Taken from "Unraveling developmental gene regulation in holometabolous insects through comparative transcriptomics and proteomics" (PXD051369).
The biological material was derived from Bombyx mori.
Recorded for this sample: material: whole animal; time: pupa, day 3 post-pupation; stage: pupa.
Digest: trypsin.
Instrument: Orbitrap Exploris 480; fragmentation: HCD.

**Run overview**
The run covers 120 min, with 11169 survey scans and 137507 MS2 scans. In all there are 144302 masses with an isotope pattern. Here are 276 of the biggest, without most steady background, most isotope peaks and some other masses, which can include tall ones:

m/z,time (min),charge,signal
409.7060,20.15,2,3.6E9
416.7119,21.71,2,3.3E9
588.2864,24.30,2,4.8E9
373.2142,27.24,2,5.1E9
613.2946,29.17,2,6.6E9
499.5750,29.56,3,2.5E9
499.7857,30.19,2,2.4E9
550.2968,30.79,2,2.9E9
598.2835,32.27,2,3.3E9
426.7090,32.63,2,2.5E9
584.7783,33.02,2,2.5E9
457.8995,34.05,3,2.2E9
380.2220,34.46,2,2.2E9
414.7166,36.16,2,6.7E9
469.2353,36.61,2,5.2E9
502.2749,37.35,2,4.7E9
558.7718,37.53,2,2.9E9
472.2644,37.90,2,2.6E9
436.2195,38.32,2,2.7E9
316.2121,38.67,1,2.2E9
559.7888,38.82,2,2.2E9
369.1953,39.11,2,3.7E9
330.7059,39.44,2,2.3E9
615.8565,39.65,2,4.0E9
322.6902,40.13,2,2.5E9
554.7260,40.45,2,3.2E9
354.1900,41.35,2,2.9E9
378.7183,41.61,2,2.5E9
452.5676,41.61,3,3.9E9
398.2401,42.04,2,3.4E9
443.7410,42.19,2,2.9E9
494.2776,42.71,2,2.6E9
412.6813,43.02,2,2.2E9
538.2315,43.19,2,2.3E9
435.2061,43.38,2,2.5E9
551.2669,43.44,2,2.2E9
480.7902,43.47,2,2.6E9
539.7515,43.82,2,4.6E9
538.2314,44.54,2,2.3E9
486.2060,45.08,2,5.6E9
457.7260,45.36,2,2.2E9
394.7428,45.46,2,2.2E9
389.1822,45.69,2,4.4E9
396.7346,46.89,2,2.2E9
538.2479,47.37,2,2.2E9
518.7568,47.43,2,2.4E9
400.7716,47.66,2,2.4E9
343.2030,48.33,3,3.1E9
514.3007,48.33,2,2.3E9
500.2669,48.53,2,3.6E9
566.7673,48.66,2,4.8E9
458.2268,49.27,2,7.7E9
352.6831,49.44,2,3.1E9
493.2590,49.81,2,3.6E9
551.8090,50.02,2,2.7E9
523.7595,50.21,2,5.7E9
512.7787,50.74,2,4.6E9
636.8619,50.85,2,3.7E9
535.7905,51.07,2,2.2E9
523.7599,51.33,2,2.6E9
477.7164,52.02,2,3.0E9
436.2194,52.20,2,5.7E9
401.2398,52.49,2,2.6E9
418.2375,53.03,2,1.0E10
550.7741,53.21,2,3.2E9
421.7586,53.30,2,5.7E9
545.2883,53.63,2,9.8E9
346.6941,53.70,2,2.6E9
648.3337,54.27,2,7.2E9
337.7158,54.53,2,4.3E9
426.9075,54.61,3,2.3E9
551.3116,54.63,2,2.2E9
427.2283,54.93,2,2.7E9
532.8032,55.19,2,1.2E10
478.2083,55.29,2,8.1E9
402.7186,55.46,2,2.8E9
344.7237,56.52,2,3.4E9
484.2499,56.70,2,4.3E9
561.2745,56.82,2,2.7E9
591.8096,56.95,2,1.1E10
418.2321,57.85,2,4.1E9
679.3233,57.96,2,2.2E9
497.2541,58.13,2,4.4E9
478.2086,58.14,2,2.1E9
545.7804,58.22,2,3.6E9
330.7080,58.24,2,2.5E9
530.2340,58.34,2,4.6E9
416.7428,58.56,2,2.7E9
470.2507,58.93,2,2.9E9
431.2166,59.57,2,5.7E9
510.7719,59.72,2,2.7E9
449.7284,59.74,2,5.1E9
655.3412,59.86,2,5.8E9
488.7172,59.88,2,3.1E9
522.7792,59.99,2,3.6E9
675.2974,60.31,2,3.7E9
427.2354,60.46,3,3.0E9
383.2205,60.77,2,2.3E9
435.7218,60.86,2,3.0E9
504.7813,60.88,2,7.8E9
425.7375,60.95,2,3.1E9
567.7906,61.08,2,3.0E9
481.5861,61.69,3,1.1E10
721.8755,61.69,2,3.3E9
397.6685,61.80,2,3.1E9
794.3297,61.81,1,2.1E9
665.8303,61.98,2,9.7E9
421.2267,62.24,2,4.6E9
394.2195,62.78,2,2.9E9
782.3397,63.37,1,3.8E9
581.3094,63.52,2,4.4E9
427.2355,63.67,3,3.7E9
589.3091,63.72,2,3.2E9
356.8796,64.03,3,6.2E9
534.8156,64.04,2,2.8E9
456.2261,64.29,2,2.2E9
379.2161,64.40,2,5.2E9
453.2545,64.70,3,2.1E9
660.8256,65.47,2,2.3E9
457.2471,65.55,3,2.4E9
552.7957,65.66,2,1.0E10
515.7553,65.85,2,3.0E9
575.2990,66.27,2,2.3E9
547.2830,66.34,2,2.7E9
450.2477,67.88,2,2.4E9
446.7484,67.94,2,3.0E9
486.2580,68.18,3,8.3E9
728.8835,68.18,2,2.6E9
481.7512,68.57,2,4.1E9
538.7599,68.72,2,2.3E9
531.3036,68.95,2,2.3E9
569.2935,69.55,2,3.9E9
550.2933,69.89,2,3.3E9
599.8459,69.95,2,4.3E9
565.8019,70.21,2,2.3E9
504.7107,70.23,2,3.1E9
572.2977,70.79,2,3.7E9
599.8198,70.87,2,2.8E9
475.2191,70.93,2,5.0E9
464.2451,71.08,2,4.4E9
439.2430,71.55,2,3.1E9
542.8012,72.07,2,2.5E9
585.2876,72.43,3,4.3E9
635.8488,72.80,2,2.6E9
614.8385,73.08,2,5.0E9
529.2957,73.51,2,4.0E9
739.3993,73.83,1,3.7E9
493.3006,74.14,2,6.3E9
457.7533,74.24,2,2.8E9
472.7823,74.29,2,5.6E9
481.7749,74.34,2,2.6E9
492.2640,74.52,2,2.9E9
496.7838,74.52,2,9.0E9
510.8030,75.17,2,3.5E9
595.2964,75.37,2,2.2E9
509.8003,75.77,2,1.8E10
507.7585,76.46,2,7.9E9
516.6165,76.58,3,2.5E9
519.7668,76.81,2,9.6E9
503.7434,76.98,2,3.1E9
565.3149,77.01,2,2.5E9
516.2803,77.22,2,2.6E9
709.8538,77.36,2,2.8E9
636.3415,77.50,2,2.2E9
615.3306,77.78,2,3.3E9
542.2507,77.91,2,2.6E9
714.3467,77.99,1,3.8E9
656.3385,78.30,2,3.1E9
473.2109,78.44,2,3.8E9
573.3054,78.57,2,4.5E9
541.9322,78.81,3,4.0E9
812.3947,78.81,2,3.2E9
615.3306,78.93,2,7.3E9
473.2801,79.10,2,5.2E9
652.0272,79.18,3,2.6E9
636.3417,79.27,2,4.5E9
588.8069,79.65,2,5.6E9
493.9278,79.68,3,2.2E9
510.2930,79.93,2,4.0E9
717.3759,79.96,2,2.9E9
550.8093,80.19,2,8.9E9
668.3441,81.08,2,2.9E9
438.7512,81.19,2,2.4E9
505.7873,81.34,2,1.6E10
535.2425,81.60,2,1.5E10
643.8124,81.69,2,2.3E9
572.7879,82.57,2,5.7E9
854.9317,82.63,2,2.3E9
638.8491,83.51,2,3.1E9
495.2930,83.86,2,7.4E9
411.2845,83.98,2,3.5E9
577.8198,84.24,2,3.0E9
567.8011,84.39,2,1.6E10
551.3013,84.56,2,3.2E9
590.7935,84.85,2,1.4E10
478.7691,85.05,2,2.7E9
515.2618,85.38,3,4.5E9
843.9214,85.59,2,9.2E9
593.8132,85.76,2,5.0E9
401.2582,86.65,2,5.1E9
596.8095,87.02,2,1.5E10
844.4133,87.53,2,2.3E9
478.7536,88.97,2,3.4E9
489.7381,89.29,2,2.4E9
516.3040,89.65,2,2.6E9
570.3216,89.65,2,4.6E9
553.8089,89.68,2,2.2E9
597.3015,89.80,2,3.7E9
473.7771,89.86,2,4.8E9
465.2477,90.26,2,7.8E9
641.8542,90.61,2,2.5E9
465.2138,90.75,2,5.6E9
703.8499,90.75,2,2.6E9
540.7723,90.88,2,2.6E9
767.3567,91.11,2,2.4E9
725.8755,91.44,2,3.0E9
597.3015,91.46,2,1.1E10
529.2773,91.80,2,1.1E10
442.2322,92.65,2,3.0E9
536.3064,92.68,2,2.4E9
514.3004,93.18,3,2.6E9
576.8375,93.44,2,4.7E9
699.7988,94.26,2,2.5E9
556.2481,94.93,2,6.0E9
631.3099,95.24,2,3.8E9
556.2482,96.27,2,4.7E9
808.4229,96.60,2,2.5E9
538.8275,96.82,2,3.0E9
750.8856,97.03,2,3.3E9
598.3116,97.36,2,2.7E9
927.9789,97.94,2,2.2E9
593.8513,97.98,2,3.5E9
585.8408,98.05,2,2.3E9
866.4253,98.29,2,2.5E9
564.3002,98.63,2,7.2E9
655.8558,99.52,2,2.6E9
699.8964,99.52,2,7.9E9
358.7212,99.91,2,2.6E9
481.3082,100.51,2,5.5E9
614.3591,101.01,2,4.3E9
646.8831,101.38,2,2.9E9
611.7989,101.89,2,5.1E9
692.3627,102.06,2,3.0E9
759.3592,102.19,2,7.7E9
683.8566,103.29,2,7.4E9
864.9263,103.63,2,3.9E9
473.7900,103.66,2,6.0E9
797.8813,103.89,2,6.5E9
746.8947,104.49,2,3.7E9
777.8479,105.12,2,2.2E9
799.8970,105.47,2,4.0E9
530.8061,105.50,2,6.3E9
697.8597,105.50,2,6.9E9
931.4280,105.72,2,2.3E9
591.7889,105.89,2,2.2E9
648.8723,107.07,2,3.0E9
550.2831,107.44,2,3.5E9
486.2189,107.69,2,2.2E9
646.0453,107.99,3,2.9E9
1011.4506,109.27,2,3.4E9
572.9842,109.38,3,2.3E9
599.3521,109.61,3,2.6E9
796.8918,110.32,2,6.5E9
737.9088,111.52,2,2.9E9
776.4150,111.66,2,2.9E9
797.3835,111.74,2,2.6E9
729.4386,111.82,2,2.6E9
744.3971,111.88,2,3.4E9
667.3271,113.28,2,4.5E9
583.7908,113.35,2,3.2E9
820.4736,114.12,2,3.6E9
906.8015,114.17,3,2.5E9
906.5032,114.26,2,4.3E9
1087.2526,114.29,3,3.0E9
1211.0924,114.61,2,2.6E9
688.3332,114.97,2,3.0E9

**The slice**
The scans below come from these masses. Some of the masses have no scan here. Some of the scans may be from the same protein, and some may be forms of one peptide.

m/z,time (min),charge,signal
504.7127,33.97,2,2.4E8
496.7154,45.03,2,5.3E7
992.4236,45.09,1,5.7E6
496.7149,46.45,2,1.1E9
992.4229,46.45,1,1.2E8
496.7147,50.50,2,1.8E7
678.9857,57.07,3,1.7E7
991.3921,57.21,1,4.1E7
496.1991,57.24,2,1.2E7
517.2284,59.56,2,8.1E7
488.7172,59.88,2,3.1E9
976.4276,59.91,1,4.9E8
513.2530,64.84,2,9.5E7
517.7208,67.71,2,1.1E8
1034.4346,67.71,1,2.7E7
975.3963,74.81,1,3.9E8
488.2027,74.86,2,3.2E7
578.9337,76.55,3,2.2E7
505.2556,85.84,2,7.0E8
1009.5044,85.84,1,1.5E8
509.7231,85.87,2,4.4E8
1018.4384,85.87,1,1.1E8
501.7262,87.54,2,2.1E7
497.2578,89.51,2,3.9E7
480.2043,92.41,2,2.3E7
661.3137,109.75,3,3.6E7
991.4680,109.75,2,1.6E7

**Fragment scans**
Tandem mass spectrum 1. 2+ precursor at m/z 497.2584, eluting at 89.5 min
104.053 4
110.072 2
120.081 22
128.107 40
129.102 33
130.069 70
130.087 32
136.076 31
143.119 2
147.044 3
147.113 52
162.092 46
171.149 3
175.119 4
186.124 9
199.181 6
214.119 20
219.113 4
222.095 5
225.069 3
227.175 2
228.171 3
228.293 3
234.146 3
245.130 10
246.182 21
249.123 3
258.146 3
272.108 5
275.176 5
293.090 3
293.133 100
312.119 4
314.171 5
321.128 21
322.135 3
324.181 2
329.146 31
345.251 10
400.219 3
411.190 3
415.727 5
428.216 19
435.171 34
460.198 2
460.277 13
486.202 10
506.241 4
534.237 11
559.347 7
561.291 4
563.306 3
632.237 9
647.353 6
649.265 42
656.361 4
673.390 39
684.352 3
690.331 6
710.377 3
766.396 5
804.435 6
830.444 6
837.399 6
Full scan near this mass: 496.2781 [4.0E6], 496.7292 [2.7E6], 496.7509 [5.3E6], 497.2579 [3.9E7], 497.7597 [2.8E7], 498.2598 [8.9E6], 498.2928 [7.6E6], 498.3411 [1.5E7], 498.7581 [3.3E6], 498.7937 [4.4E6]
Best match: (+26)-YMNVDVVK
Estimated confidence: 80%
Other candidates: something unlisted (20%)
Marked peaks: 104.053: immonium M, 129.102: y1-H2O, 130.087: y1-NH3, 136.076: immonium Y, 147.113: y1, 162.092: a1, 186.124: internal-NV-CO, 214.119: internal-NV, 228.171: y2-H2O, 246.182: y2, 293.133: a2, 314.171: internal-VDV, 321.128: b2, 329.146: internal-NVD, 345.251: y3, 428.216: internal-NVDV, 435.171: b3, 460.277: y4, 506.241: a4, 534.237: b4, 559.347: y5, 632.237: b5-NH3, 649.265: b5, 656.361: y6-NH3, 673.390: y6, 804.435: y7

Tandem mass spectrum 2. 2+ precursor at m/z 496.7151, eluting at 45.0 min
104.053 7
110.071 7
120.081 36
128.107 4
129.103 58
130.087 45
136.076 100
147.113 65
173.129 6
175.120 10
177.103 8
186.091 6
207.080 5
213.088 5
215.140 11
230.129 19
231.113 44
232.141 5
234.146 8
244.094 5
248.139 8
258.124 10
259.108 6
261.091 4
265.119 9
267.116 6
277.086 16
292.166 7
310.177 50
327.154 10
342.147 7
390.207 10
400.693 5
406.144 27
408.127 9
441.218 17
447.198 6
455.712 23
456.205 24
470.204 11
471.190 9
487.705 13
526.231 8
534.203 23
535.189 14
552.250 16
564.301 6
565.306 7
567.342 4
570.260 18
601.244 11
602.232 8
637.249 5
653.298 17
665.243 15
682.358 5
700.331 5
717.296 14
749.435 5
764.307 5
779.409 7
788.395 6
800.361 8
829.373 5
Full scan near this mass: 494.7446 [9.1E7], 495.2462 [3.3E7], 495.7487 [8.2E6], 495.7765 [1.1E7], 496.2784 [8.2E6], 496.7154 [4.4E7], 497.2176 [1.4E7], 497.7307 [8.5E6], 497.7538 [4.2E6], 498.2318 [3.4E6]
Best match: QFM(ox)EMYK
Estimated confidence: 99%
Marked peaks: 104.053: immonium M, 120.081: immonium F, 129.103: y1-H2O, 130.087: y1-NH3, 136.076: immonium Y, 147.113: y1, 248.139: a2, 258.124: b2-H2O, 259.108: b2-NH3, 261.091: internal-EM, 277.086: internal-M(ox)E, 292.166: y2-H2O, 310.177: y2, 406.144: b3-NH3, 408.127: internal-M(ox)EM, 441.218: y3, 534.203: b4-H2O, 535.189: b4-NH3, 552.250: y4-H2O, 570.260: y4, 653.298: y5-CH4SO, 665.243: b5-H2O, 717.296: y5, 800.361: y6-CH4SO

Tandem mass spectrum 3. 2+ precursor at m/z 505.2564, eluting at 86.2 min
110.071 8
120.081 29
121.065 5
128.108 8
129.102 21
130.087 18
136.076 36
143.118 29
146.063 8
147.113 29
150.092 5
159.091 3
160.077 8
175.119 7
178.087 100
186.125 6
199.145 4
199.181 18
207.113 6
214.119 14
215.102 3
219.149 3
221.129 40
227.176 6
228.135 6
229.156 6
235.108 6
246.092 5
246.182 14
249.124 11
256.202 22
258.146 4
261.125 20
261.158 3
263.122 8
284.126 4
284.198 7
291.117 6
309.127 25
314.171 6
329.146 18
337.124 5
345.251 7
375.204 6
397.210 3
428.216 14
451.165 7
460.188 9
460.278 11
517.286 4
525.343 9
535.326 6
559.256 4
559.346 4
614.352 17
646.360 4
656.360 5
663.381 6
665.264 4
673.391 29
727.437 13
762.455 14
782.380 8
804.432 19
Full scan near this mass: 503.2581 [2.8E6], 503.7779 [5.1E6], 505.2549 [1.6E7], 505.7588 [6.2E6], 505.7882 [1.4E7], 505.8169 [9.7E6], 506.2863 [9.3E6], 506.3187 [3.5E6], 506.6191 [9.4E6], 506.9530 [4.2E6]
Best match: (ac)-YMNVDVVK
Estimated confidence: 85%
Other candidates: something unlisted (15%)
Marked peaks: 129.102: y1-H2O, 130.087: y1-NH3, 136.076: immonium Y, 147.113: y1, 178.087: a1, 186.125: internal-NV-CO, 199.145: internal-VV, 214.119: internal-NV, 215.102: internal-VD, 229.156: y2-NH3, 246.092: internal-MN, 246.182: y2, 309.127: a2, 314.171: internal-VDV, 329.146: internal-NVD, 337.124: b2, 345.251: y3, 428.216: internal-NVDV, 451.165: b3, 460.188: internal-MNVD, 460.278: y4, 559.346: y5, 656.360: y6-NH3, 665.264: b5, 673.391: y6, 804.432: y7

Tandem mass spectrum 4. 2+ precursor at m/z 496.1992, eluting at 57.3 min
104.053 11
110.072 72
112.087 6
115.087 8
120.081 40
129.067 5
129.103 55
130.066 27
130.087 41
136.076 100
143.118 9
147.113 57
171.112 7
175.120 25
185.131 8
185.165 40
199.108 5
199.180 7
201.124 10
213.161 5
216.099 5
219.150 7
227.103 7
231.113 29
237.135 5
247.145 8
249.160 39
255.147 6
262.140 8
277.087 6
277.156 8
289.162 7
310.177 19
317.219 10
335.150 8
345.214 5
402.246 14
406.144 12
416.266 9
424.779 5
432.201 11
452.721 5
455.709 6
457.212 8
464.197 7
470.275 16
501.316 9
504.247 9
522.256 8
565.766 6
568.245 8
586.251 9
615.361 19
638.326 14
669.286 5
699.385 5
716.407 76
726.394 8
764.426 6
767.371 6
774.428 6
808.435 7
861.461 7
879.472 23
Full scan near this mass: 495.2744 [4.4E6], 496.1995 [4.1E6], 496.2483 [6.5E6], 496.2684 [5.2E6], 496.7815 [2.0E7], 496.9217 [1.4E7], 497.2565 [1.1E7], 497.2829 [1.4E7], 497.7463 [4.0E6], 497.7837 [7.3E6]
Best match: (pyro)-QFM(ox)EM(ox)YK
Estimated confidence: 99%
Marked peaks: 104.053: immonium M, 120.081: immonium F, 129.103: y1-H2O, 130.087: y1-NH3, 136.076: immonium Y, 147.113: y1, 231.113: a2, 310.177: y2, 406.144: b3, 457.212: y3, 464.197: precursor-CH4SO²⁺, 522.256: y4-CH4SO, 568.245: y4-H2O, 586.251: y4
Probable co-eluting peptide: LYTNVLNR/2 at m/z 496.78, with 175.120: y1, 277.156: b2, 289.162: y2, 402.246: y3, 501.316: y4, 615.361: y5, 716.407: y6, 879.472: y7

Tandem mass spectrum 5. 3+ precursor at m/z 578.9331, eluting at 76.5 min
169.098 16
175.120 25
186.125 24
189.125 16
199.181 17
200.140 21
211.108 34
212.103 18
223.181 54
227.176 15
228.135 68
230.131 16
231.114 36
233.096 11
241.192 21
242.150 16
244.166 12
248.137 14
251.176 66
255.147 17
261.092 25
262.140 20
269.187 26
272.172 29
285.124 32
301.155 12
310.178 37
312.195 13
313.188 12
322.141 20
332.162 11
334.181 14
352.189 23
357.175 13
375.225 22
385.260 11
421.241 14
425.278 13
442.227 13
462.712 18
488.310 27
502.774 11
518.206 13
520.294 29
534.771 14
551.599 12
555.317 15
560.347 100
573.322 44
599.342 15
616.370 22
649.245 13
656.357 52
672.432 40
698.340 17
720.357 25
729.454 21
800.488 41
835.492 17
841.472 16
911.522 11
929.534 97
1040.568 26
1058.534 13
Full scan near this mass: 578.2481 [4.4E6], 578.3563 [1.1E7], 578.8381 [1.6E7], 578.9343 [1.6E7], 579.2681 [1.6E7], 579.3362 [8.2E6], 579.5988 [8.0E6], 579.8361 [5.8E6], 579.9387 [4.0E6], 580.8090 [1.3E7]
Best match: QFMEMYK(cam)M(ox)GMLPR
Estimated confidence: 35%
Other candidates: something unlisted (65%)
Marked peaks: 175.120: y1, 248.137: a2, 255.147: y2-NH3, 272.172: y2, 385.260: y3, 502.774: y8-CH4SO²⁺, 518.206: b4-H2O, 534.771: y8²⁺, 573.322: y5, 649.245: b5-H2O, 656.357: y6-CH4SO, 720.357: y6, 841.472: y7-CH4SO

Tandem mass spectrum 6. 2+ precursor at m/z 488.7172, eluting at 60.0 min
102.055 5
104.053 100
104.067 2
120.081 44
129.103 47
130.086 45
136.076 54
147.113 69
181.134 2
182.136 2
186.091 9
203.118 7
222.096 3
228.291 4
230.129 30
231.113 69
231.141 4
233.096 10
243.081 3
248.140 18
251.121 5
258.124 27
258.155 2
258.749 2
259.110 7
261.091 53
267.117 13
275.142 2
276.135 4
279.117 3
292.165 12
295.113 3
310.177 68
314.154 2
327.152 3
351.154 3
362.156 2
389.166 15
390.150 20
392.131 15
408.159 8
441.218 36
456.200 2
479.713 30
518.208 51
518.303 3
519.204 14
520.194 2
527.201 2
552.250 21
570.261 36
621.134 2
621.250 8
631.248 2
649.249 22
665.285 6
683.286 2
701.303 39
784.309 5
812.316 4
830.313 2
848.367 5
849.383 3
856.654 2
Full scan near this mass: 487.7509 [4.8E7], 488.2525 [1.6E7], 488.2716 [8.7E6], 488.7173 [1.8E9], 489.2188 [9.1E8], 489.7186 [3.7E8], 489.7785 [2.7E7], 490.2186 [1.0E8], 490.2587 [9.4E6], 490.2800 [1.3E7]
Compared with scan 2, this peptide measures about 16.00 Da lighter. Recurring here: scan 2's y1, y2, y3 and y4. Moved by the same mass: scan 2's y5 to 701.303.
Best match: QFMEMYK
Estimated confidence: 99%
Marked peaks: 102.055: immonium E, 104.053: immonium M, 120.081: immonium F, 129.103: y1-H2O, 130.086: y1-NH3, 136.076: immonium Y, 147.113: y1, 233.096: internal-ME-CO, 243.081: internal-ME-H2O, 248.140: a2, 251.121: internal-FM-CO, 258.124: b2-H2O, 259.110: b2-NH3, 261.091: internal-ME, 267.117: internal-MY-CO, 276.135: b2, 279.117: internal-FM, 292.165: y2-H2O, 295.113: internal-MY, 310.177: y2, 351.154: y5²⁺, 389.166: b3-H2O, 390.150: b3-NH3, 392.131: internal-MEM, 408.159: internal-FME, 441.218: y3, 479.713: precursor-H2O²⁺, 518.208: b4-H2O, 552.250: y4-H2O, 570.261: y4, 649.249: b5-H2O, 683.286: y5-H2O, 701.303: y5, 812.316: b6-H2O, 848.367: y6

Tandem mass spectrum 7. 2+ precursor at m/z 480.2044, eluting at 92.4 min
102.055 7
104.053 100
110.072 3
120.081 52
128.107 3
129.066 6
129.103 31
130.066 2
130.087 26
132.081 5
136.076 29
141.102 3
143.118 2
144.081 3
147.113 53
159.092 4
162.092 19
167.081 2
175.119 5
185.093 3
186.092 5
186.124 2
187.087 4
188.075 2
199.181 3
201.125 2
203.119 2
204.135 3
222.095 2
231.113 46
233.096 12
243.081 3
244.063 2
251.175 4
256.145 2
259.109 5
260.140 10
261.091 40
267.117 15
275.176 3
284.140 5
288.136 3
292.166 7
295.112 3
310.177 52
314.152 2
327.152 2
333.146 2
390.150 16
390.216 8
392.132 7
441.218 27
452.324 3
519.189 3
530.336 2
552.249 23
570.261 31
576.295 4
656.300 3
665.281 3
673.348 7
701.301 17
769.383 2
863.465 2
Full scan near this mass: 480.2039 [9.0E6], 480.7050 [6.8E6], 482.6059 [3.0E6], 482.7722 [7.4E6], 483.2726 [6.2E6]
Relative to scan 6, the neutral mass is about 17.03 Da lighter. Recurring here: that scan's y1, y2, y3, y4 and y5. Moved by the same mass: scan 6's b2 to 259.109.
Best match: (pyro)-QFMEMYK
Estimated confidence: 98%
Marked peaks: 102.055: immonium E, 104.053: immonium M, 120.081: immonium F, 129.103: y1-H2O, 130.087: y1-NH3, 136.076: immonium Y, 147.113: y1, 231.113: a2, 233.096: internal-ME-CO, 243.081: internal-ME-H2O, 259.109: b2, 261.091: internal-ME, 267.117: internal-MY-CO, 292.166: y2-H2O, 295.112: internal-MY, 310.177: y2, 390.150: b3, 392.132: internal-MEM, 441.218: y3, 519.189: b4, 552.249: y4-H2O, 570.261: y4, 701.301: y5

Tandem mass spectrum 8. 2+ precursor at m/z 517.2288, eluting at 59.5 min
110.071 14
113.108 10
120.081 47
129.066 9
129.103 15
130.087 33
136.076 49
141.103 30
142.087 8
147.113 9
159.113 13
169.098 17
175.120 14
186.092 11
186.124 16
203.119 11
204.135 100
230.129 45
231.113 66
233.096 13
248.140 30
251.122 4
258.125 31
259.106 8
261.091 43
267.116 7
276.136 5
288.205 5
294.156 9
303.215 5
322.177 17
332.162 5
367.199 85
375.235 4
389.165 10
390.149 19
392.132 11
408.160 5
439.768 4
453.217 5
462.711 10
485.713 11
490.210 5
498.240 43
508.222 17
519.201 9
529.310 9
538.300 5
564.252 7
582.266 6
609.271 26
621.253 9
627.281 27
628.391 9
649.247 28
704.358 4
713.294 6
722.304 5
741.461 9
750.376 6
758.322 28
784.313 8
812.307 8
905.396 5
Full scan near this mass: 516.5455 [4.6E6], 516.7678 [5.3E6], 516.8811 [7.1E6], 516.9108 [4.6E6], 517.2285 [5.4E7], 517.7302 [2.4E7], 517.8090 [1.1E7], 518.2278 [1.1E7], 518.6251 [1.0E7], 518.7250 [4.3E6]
Against scan 6, the neutral mass is about 57.02 Da heavier. Recurring here: scan 6's b2. Shifted by that mass: scan 6's y1 to 204.135, y2 to 367.199, y3 to 498.240, y4 to 627.281, y5 to 758.322.
Best match: QFMEMYK(cam)
Estimated confidence: 70%
Other candidates: something unlisted (30%)
Marked peaks: 120.081: immonium F, 136.076: immonium Y, 186.124: y1-H2O, 204.135: y1, 233.096: internal-ME-CO, 248.140: a2, 258.125: b2-H2O, 259.106: b2-NH3, 261.091: internal-ME, 276.136: b2, 367.199: y2, 389.165: b3-H2O, 390.149: b3-NH3, 392.132: internal-MEM, 408.160: internal-FME, 498.240: y3, 508.222: precursor-H2O²⁺, 609.271: y4-H2O, 627.281: y4, 649.247: b5-H2O, 758.322: y5, 812.307: b6-H2O, 905.396: y6

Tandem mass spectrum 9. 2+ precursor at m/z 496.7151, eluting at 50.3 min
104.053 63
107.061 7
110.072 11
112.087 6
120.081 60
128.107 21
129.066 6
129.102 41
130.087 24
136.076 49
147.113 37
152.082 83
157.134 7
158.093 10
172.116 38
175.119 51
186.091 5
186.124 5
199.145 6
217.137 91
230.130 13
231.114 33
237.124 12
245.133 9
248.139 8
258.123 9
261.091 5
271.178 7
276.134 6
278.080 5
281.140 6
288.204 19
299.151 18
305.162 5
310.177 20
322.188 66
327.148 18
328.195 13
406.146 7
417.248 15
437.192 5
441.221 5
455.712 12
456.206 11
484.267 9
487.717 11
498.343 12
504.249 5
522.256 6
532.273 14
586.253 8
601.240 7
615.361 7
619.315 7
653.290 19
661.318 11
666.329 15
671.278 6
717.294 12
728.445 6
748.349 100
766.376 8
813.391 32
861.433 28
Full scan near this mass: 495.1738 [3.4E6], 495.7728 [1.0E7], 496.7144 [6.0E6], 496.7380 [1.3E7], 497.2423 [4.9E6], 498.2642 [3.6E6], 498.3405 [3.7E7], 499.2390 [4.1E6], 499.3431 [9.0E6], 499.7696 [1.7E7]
Same precursor as scan 2, but 5 min later. The peaks in common include that scan's y1, y2, y3 and y5.
Best match: QFM(ox)EMYK
Estimated confidence: 85%
Other candidates: QFMEM(ox)YK (10%)
The fragments leave the site open.
Marked peaks (best match): 104.053: immonium M, 120.081: immonium F, 129.102: y1-H2O, 130.087: y1-NH3, 136.076: immonium Y, 147.113: y1, 248.139: a2, 258.123: b2-H2O, 276.134: b2, 310.177: y2, 406.146: b3-NH3, 441.221: y3, 487.717: precursor-H2O²⁺, 717.294: y5
Probable co-eluting peptide: MLSEDELR/2 at m/z 496.74, with 175.119: y1, 245.133: b2, 288.204: y2, 417.248: y3, 532.273: y4, 661.318: y5, 748.349: y6, 861.433: y7

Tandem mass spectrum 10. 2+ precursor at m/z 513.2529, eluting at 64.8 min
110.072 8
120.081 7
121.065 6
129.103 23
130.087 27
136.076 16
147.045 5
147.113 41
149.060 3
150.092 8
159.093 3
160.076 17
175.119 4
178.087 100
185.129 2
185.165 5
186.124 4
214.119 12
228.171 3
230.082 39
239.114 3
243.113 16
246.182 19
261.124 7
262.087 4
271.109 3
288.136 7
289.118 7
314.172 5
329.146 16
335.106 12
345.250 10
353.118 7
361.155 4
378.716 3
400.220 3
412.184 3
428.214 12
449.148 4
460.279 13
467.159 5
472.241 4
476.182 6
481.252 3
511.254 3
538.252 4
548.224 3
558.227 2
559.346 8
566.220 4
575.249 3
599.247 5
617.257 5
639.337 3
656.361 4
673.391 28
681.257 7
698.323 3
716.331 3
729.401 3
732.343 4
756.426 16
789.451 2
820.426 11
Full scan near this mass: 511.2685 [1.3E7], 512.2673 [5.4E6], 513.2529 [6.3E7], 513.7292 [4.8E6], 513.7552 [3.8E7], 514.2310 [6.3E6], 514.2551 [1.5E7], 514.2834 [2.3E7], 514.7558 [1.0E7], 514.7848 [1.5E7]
Relative to scan 3, this peptide measures about 15.99 Da heavier. Shared peaks include that scan's y1, y2, y3, y4, y5 and y6. Shifted by that mass: that scan's b2 to 353.118, b3 to 467.159, b5 to 681.257, y7 to 820.426.
Best match: (ac)-YM(ox)NVDVVK
Estimated confidence: 90%
Marked peaks: 129.103: y1-H2O, 130.087: y1-NH3, 136.076: immonium Y, 147.113: y1, 178.087: a1, 186.124: internal-NV-CO, 214.119: internal-NV, 228.171: y2-H2O, 246.182: y2, 262.087: internal-M(ox)N, 289.118: b2-CH4SO, 314.172: internal-VDV, 329.146: internal-NVD, 335.106: b2-H2O, 345.250: y3, 353.118: b2, 361.155: internal-M(ox)NV, 428.214: internal-NVDV, 449.148: b3-H2O, 460.279: y4, 467.159: b3, 476.182: internal-M(ox)NVD, 481.252: precursor-CH4SO²⁺, 548.224: b4-H2O, 559.346: y5, 617.257: b5-CH4SO, 656.361: y6-NH3, 673.391: y6, 681.257: b5, 716.331: b6-CH4SO, 756.426: y7-CH4SO, 820.426: y7

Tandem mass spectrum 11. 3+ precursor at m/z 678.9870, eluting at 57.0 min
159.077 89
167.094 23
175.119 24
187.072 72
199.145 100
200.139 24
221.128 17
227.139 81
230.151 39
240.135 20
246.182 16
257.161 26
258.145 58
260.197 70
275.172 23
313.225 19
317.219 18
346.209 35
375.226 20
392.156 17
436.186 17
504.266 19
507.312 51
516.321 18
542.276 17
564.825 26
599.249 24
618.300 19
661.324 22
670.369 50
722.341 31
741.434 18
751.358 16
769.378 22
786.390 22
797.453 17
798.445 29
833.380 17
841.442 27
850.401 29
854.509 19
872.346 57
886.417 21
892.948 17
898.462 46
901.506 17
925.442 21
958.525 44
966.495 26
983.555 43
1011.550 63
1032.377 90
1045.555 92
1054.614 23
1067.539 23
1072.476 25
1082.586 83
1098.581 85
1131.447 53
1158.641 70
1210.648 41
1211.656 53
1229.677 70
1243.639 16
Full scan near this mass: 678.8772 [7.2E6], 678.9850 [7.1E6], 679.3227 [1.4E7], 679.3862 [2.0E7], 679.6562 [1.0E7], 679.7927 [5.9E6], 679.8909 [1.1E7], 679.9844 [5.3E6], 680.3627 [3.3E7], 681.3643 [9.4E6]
Best match: GETFVH(cam)TNELQM(ox)EEAVK
Estimated confidence: 20%
Other candidates: GETFVHTNE(cam)LQM(ox)EEAVK (15%); something unlisted (65%)
The fragments leave the site open.
Marked peaks (best match): 159.077: a2, 187.072: b2, 246.182: y2, 317.219: y3, 722.341: y6, 751.358: y12²⁺, 833.380: y7-NH3, 850.401: y7, 1072.476: b9

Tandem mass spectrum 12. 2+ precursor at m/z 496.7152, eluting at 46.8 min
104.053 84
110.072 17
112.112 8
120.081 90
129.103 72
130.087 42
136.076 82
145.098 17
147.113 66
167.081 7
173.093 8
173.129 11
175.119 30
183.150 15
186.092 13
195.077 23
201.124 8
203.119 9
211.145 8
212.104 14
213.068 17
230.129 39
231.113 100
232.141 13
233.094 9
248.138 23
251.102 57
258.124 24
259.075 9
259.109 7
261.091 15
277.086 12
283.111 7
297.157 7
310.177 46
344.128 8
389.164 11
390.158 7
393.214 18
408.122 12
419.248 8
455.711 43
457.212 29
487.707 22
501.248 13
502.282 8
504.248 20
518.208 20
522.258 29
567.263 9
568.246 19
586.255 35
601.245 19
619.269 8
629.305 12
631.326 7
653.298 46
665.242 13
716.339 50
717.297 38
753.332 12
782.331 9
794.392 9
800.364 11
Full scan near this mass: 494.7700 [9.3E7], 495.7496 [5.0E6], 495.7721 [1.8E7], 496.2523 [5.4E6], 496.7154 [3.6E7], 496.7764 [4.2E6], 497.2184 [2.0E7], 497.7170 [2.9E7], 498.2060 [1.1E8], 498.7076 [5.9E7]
The same precursor as scan 2, but 2 min later. A modification may sit on another residue here, which would move the fragments between the two sites. Recurring here: scan 2's y1, y2 and y5.
Best match: QFMEM(ox)YK
Estimated confidence: 99%
Marked peaks: 104.053: immonium M, 120.081: immonium F, 129.103: y1-H2O, 130.087: y1-NH3, 136.076: immonium Y, 147.113: y1, 233.094: internal-ME-CO, 248.138: a2, 258.124: b2-H2O, 259.075: internal-EM(ox)-H2O, 259.109: b2-NH3, 261.091: internal-ME, 277.086: internal-EM(ox), 310.177: y2, 389.164: b3-H2O, 393.214: y3-CH4SO, 457.212: y3, 487.707: precursor-H2O²⁺, 518.208: b4-H2O, 522.258: y4-CH4SO, 568.246: y4-H2O, 586.255: y4, 653.298: y5-CH4SO, 665.242: b5-H2O, 717.297: y5, 800.364: y6-CH4SO

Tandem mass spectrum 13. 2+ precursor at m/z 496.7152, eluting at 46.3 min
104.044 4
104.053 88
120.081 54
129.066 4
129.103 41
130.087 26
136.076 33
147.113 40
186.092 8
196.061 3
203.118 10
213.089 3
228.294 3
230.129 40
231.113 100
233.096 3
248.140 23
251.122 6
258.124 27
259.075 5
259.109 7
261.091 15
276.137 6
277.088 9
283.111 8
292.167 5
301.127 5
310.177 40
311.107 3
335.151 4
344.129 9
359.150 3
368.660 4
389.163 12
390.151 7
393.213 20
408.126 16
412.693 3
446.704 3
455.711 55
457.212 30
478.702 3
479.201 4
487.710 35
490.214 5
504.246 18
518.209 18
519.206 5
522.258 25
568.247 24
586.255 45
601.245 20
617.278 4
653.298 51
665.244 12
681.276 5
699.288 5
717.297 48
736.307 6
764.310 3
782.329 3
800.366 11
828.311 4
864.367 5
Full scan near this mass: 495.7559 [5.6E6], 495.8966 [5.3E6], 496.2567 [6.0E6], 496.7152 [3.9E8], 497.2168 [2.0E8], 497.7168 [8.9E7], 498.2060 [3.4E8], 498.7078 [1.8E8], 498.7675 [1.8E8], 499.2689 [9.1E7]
Same precursor as scan 12. Shared peaks include that scan's y1, y2, y3, y4 and y5.
Best match: QFMEM(ox)YK
Estimated confidence: 99%
Marked peaks: 104.053: immonium M, 120.081: immonium F, 129.103: y1-H2O, 130.087: y1-NH3, 136.076: immonium Y, 147.113: y1, 233.096: internal-ME-CO, 248.140: a2, 258.124: b2-H2O, 259.075: internal-EM(ox)-H2O, 259.109: b2-NH3, 261.091: internal-ME, 276.137: b2, 277.088: internal-EM(ox), 283.111: internal-M(ox)Y-CO, 292.167: y2-H2O, 310.177: y2, 311.107: internal-M(ox)Y, 359.150: y5²⁺, 389.163: b3-H2O, 390.151: b3-NH3, 393.213: y3-CH4SO, 408.126: internal-MEM(ox), 457.212: y3, 487.710: precursor-H2O²⁺, 518.209: b4-H2O, 522.258: y4-CH4SO, 568.247: y4-H2O, 586.255: y4, 653.298: y5-CH4SO, 665.244: b5-H2O, 699.288: y5-H2O, 717.297: y5, 800.366: y6-CH4SO, 828.311: b6-H2O, 864.367: y6

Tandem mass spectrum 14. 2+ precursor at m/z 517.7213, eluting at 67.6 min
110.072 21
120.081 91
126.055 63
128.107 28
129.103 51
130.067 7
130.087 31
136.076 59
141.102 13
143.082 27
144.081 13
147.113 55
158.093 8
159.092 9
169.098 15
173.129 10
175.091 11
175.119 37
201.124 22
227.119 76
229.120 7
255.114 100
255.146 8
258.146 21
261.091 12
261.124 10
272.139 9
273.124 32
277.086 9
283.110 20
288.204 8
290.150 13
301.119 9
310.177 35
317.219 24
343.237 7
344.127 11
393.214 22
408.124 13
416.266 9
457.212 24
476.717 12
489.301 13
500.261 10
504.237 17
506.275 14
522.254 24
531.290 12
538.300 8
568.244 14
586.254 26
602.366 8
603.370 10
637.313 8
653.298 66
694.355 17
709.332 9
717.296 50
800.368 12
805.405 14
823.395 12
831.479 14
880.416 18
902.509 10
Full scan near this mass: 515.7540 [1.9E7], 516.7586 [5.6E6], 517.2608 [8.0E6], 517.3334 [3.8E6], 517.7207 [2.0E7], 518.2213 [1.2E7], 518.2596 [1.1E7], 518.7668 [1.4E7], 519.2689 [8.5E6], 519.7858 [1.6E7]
Compared with scan 12, this peptide measures about 42.01 Da heavier. The peaks in common include scan 12's y1, y2, y3, y4 and y5.
Best match: (ac)-QFMEM(ox)YK
Estimated confidence: 85%
Other candidates: something unlisted (15%)
Marked peaks: 120.081: immonium F, 129.103: y1-H2O, 130.087: y1-NH3, 136.076: immonium Y, 143.082: a1, 147.113: y1, 290.150: a2, 301.119: b2-NH3, 310.177: y2, 393.214: y3-CH4SO, 408.124: internal-MEM(ox), 457.212: y3, 522.254: y4-CH4SO, 568.244: y4-H2O, 586.254: y4, 653.298: y5-CH4SO, 717.296: y5, 800.368: y6-CH4SO

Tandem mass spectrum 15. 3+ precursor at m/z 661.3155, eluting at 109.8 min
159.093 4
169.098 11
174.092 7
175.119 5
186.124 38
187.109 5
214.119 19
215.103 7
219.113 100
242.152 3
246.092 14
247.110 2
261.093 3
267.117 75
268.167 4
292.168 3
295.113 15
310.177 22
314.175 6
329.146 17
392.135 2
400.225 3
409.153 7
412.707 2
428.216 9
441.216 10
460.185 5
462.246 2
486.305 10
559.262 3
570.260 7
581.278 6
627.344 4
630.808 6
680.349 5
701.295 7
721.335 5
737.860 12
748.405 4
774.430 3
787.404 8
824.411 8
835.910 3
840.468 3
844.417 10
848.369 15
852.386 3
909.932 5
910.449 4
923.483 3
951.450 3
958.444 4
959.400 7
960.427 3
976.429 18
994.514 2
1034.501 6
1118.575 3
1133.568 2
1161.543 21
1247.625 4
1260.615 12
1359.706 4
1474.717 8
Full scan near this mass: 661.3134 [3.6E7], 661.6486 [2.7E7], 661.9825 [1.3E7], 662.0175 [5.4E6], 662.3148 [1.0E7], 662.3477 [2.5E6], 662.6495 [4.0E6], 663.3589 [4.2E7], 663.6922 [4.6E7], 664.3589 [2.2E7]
Compared with scan 6, this peptide measures about 1005.50 Da heavier. Shared peaks include scan 6's y2, y3, y4, y5 and y6.
Best match: YMNVDVVK(cam)QFMEMYK
Estimated confidence: 90%
Marked peaks: 186.124: internal-NV-CO, 187.109: internal-VD-CO, 214.119: internal-NV, 215.103: internal-VD, 246.092: internal-MN, 261.093: internal-ME, 267.117: a2, 292.168: y2-H2O, 295.113: b2, 310.177: y2, 329.146: internal-NVD, 392.135: b3-NH3, 409.153: b3, 428.216: internal-NVDV, 441.216: y3, 460.185: internal-MNVD, 559.262: b9-NH3²⁺, 570.260: y4, 581.278: y8²⁺, 630.808: y9²⁺, 680.349: y10²⁺, 701.295: y5, 737.860: y11²⁺, 787.404: y12²⁺, 835.910: y13-NH3²⁺, 844.417: y13²⁺, 848.369: y6, 909.932: y14²⁺, 959.400: y7-NH3, 976.429: y7, 1161.543: y8, 1260.615: y9, 1359.706: y10, 1474.717: y11

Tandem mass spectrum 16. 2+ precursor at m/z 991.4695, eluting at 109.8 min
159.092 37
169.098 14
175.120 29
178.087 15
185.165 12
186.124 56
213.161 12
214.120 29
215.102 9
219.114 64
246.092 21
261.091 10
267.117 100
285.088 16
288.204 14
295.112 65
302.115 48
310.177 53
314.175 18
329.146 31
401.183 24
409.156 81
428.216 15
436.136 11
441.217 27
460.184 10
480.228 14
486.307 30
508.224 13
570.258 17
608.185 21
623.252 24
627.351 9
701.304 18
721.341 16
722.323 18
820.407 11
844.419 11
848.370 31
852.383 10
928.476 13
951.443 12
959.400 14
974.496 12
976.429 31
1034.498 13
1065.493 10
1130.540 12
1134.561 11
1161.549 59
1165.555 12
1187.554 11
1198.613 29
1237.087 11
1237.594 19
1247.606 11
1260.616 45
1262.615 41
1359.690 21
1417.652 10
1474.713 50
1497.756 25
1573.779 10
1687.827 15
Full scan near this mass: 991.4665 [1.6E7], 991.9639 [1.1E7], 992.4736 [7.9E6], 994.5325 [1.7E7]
The same neutral mass as scan 15, at another charge and at about the same time. Shared peaks include that scan's y5, y6, y7, y8, y9, y10, y11 and y13²⁺.
Best match: YMNVDVVK(cam)QFMEMYK
Estimated confidence: 90%
Marked peaks: 186.124: internal-NV-CO, 214.120: internal-NV, 215.102: internal-VD, 246.092: internal-MN, 261.091: internal-ME, 267.117: a2, 295.112: b2, 310.177: y2, 314.175: internal-VDV, 329.146: internal-NVD, 409.156: b3, 428.216: internal-NVDV, 441.217: y3, 480.228: a4, 508.224: b4, 570.258: y4, 623.252: b5, 701.304: y5, 722.323: b6, 844.419: y13²⁺, 848.370: y6, 959.400: y7-NH3, 976.429: y7, 1134.561: b9, 1161.549: y8, 1260.616: y9, 1359.690: y10, 1474.713: y11, 1573.779: y12, 1687.827: y13

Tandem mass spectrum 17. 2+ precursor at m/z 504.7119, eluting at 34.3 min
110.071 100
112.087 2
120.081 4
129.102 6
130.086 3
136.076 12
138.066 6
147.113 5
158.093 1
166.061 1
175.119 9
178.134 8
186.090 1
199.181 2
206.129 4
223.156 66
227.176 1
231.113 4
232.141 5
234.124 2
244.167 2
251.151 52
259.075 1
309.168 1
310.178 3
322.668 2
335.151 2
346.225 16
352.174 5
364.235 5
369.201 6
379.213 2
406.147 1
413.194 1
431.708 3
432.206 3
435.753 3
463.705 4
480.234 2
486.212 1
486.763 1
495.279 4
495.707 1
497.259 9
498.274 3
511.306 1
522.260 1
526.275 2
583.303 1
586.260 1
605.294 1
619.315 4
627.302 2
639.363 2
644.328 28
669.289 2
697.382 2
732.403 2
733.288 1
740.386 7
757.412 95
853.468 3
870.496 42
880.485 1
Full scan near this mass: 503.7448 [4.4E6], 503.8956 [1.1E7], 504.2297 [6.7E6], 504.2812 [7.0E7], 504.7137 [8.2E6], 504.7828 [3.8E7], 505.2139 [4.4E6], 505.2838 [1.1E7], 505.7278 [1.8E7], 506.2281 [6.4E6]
Against scan 12, this peptide measures about 15.99 Da heavier. Shared peaks include scan 12's y1, y2 and y4. Shifted by that mass: scan 12's y5 to 733.288.
Best match: QFM(ox)EM(ox)YK
Estimated confidence: 90%
Marked peaks: 120.081: immonium F, 129.102: y1-H2O, 130.086: y1-NH3, 136.076: immonium Y, 147.113: y1, 310.178: y2, 406.147: b3-NH3, 495.707: precursor-H2O²⁺, 586.260: y4, 669.289: y5-CH4SO, 733.288: y5
Probable co-eluting peptide: HLLFQHGR/2 at m/z 504.28, with 175.119: y1, 232.141: y2, 251.151: b2, 364.235: b3, 369.201: y3, 497.259: y4, 511.306: b4, 639.363: b5, 644.328: y5, 757.412: y6, 870.496: y7

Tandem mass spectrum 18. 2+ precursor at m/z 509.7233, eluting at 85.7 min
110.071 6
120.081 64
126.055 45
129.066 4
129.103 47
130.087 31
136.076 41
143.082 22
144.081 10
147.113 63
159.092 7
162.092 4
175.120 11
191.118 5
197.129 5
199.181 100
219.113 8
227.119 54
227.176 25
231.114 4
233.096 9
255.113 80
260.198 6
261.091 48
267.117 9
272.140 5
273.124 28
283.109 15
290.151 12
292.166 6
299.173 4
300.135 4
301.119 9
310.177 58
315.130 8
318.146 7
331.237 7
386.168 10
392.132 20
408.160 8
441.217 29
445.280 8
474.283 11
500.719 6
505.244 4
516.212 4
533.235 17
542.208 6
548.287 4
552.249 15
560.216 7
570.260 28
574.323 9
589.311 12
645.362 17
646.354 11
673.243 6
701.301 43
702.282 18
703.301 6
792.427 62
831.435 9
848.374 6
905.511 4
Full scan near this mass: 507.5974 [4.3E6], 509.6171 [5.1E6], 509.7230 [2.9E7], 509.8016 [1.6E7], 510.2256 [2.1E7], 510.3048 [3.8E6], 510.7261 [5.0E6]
Against scan 14, the neutral mass is about 16.00 Da lighter. The peaks in common include that scan's y1 and y2. Shifted by that mass: scan 14's y3 to 441.217, y4 to 570.260, y5 to 701.301.
Best match: (ac)-QFMEMYK
Estimated confidence: 85%
Other candidates: something unlisted (15%)
Marked peaks: 120.081: immonium F, 129.103: y1-H2O, 130.087: y1-NH3, 136.076: immonium Y, 143.082: a1, 147.113: y1, 290.151: a2, 292.166: y2-H2O, 300.135: b2-H2O, 301.119: b2-NH3, 310.177: y2, 318.146: b2, 392.132: internal-MEM, 408.160: internal-FME, 441.217: y3, 500.719: precursor-H2O²⁺, 552.249: y4-H2O, 560.216: b4-H2O, 570.260: y4, 701.301: y5, 848.374: y6

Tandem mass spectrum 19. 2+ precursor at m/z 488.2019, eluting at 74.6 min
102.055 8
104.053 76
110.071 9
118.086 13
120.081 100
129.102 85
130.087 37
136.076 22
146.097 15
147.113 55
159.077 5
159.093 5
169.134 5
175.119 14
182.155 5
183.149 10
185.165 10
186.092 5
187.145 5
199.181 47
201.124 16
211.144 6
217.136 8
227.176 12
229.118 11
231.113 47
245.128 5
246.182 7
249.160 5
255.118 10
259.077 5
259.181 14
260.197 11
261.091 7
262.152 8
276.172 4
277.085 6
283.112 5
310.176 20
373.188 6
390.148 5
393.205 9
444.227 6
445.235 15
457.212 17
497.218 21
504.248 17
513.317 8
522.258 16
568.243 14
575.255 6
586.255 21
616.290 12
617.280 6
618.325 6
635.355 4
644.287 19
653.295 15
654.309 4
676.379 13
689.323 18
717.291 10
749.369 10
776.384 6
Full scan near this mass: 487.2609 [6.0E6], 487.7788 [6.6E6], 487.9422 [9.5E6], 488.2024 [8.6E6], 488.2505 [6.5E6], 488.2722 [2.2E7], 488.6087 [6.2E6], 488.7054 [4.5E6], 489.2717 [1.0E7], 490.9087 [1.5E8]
Against scan 4, this peptide measures about 15.99 Da lighter. The peaks in common include scan 4's y1, y2, y3 and y4. Moved by the same mass: that scan's b3 to 390.148.
Best match: (pyro)-QFMEM(ox)YK
Estimated confidence: 99%
Marked peaks: 102.055: immonium E, 104.053: immonium M, 120.081: immonium F, 129.102: y1-H2O, 130.087: y1-NH3, 136.076: immonium Y, 147.113: y1, 231.113: a2, 259.077: internal-EM(ox)-H2O, 261.091: internal-ME, 277.085: internal-EM(ox), 310.176: y2, 390.148: b3, 457.212: y3, 522.258: y4-CH4SO, 568.243: y4-H2O, 586.255: y4, 653.295: y5-CH4SO, 717.291: y5

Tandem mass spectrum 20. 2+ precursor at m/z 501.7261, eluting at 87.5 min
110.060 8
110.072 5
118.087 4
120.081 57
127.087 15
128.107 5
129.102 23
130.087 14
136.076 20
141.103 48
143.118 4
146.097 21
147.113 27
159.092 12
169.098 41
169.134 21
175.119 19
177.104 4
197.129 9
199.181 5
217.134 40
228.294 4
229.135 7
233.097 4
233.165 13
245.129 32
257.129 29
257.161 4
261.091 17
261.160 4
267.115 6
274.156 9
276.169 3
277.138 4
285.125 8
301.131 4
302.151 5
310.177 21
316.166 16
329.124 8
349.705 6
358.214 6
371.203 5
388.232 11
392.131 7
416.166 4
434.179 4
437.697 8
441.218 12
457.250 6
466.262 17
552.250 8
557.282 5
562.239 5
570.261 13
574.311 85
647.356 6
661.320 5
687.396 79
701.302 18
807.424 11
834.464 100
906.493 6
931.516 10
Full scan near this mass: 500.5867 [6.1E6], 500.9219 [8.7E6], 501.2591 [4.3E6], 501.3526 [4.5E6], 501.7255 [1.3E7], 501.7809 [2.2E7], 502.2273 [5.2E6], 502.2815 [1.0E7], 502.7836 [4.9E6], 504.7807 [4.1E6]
Against scan 6, the neutral mass is about 26.02 Da heavier. The peaks in common include that scan's y1, y2, y3, y4 and y5. Shifted by that mass: that scan's b2 to 302.151.
Best match: (+26)-QFMEMYK
Estimated confidence: 70%
Other candidates: something unlisted (30%)
Marked peaks: 120.081: immonium F, 127.087: a1, 129.102: y1-H2O, 130.087: y1-NH3, 136.076: immonium Y, 147.113: y1, 274.156: a2, 285.125: b2-NH3, 302.151: b2, 310.177: y2, 392.131: internal-MEM, 416.166: b3-NH3, 441.218: y3, 552.250: y4-H2O, 562.239: b4, 570.261: y4, 701.302: y5

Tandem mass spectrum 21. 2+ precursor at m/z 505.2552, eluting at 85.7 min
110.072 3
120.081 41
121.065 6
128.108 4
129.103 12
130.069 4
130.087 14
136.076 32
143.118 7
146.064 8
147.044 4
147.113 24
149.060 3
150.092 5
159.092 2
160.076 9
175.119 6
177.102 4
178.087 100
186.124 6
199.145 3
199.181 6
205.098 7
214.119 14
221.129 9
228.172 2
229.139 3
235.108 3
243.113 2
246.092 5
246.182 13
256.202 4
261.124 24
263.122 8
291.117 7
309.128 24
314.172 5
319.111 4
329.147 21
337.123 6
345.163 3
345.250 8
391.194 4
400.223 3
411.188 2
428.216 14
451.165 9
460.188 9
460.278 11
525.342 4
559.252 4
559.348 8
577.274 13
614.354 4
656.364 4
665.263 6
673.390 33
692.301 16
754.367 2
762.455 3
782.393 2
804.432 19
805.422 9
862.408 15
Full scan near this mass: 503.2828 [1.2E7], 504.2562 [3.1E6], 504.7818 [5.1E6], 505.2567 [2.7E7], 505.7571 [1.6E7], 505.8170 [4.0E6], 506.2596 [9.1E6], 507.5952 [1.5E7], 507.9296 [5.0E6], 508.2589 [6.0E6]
The same precursor as scan 3. The peaks in common include scan 3's b5, y1, y2, y3, y4, y5, y6 and y7.
Best match: (ac)-YMNVDVVK
Estimated confidence: 85%
Other candidates: something unlisted (15%)
Marked peaks: 129.103: y1-H2O, 130.087: y1-NH3, 136.076: immonium Y, 147.113: y1, 178.087: a1, 186.124: internal-NV-CO, 199.145: internal-VV, 214.119: internal-NV, 228.172: y2-H2O, 246.092: internal-MN, 246.182: y2, 309.128: a2, 314.172: internal-VDV, 319.111: b2-H2O, 329.147: internal-NVD, 337.123: b2, 345.163: internal-MNV, 345.250: y3, 428.216: internal-NVDV, 451.165: b3, 460.188: internal-MNVD, 460.278: y4, 559.348: y5, 656.364: y6-NH3, 665.263: b5, 673.390: y6, 804.432: y7

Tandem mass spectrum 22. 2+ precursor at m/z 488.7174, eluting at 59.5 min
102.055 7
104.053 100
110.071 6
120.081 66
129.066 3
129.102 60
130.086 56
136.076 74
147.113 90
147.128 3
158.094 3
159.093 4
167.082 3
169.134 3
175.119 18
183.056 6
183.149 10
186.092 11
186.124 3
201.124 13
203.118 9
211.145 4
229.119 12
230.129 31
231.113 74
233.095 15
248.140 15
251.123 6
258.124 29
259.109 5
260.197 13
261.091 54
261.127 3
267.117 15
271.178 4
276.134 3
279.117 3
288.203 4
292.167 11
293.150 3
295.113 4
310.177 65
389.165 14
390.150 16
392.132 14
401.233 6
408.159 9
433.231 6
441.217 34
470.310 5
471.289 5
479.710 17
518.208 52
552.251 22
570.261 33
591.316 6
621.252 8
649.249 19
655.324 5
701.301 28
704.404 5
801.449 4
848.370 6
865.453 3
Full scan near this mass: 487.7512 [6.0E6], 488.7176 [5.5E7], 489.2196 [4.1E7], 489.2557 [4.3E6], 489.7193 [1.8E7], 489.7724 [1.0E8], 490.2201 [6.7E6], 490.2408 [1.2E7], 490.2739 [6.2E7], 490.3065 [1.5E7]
Same precursor as scan 6. Recurring here: scan 6's b2, y1, y2, y3, y4, y5 and y6.
Best match: QFMEMYK
Estimated confidence: 99%
Marked peaks: 102.055: immonium E, 104.053: immonium M, 120.081: immonium F, 129.102: y1-H2O, 130.086: y1-NH3, 136.076: immonium Y, 147.113: y1, 233.095: internal-ME-CO, 248.140: a2, 251.123: internal-FM-CO, 258.124: b2-H2O, 259.109: b2-NH3, 261.091: internal-ME, 267.117: internal-MY-CO, 276.134: b2, 279.117: internal-FM, 292.167: y2-H2O, 293.150: y2-NH3, 295.113: internal-MY, 310.177: y2, 389.165: b3-H2O, 390.150: b3-NH3, 392.132: internal-MEM, 408.159: internal-FME, 441.217: y3, 479.710: precursor-H2O²⁺, 518.208: b4-H2O, 552.251: y4-H2O, 570.261: y4, 649.249: b5-H2O, 701.301: y5, 848.370: y6

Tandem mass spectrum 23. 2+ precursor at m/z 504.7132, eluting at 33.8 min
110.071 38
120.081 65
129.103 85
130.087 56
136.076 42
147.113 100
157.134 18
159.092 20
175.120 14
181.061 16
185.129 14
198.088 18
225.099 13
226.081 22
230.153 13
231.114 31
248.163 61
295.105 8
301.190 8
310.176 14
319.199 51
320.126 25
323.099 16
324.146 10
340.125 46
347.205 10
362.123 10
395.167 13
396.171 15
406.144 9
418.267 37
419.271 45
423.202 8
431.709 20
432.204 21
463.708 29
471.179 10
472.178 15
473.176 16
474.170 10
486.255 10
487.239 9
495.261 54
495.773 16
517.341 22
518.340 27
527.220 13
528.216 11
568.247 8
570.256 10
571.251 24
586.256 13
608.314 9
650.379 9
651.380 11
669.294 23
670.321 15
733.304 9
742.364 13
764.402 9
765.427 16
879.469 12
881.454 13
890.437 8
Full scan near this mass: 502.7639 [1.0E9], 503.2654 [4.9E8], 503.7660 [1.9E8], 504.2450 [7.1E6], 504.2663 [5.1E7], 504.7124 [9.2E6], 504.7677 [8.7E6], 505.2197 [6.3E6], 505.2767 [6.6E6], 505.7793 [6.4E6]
Same precursor as scan 17. Shared peaks include scan 17's y1, y2, y4 and y5.
Best match: QFM(ox)EM(ox)YK
Estimated confidence: 98%
Marked peaks: 120.081: immonium F, 129.103: y1-H2O, 130.087: y1-NH3, 136.076: immonium Y, 147.113: y1, 310.176: y2, 406.144: b3-NH3, 568.247: y4-H2O, 586.256: y4, 669.294: y5-CH4SO, 733.304: y5

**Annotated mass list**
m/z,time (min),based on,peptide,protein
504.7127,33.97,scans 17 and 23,QFM(ox)EM(ox)YK,SP1
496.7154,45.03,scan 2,QFM(ox)EMYK,SP1
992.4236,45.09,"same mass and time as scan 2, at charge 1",QFM(ox)EMYK,SP1
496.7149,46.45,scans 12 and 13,QFMEM(ox)YK,SP1
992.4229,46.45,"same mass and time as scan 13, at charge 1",QFMEM(ox)YK,SP1
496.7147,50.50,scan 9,QFM(ox)EMYK (site uncertain),SP1
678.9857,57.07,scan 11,GETFVH(cam)TNELQM(ox)EEAVK (only a guess),"SP1, if the peptide is right"
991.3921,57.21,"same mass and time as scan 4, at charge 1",(pyro)-QFM(ox)EM(ox)YK,SP1
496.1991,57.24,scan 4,(pyro)-QFM(ox)EM(ox)YK,SP1
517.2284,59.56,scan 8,QFMEMYK(cam) (uncertain),"SP1, if the peptide is right"
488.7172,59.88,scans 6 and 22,QFMEMYK,SP1
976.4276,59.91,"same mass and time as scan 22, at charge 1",QFMEMYK,SP1
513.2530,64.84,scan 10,(ac)-YM(ox)NVDVVK,SP1
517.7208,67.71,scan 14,(ac)-QFMEM(ox)YK,SP1
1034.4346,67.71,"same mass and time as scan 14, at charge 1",(ac)-QFMEM(ox)YK,SP1
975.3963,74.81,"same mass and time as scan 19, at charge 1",(pyro)-QFMEM(ox)YK,SP1
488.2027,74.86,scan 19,(pyro)-QFMEM(ox)YK,SP1
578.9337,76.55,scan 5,QFMEMYK(cam)M(ox)GMLPR (only a guess),"SP1, if the peptide is right"
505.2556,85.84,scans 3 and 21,(ac)-YMNVDVVK,SP1
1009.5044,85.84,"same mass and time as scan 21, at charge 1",(ac)-YMNVDVVK,SP1
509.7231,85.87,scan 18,(ac)-QFMEMYK,SP1
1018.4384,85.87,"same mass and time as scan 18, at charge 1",(ac)-QFMEMYK,SP1
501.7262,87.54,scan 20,(+26)-QFMEMYK (uncertain),"SP1, if the peptide is right"
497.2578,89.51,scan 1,(+26)-YMNVDVVK (uncertain),"SP1, if the peptide is right"
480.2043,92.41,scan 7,(pyro)-QFMEMYK,SP1
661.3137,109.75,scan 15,YMNVDVVK(cam)QFMEMYK,SP1
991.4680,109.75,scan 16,YMNVDVVK(cam)QFMEMYK,SP1

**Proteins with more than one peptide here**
- Scans 2, 3, 4, 6, 7, 9, 10, 12, 13, 14, 15, 16, 17, 18, 19, 21, 22 and 23: 3 peptides of Sex-specific storage-protein 1 (SP1, P09179). These scans cover residues 76-90 of its 747 residues. Scans 1, 5, 8, 11 and 20 may belong here too.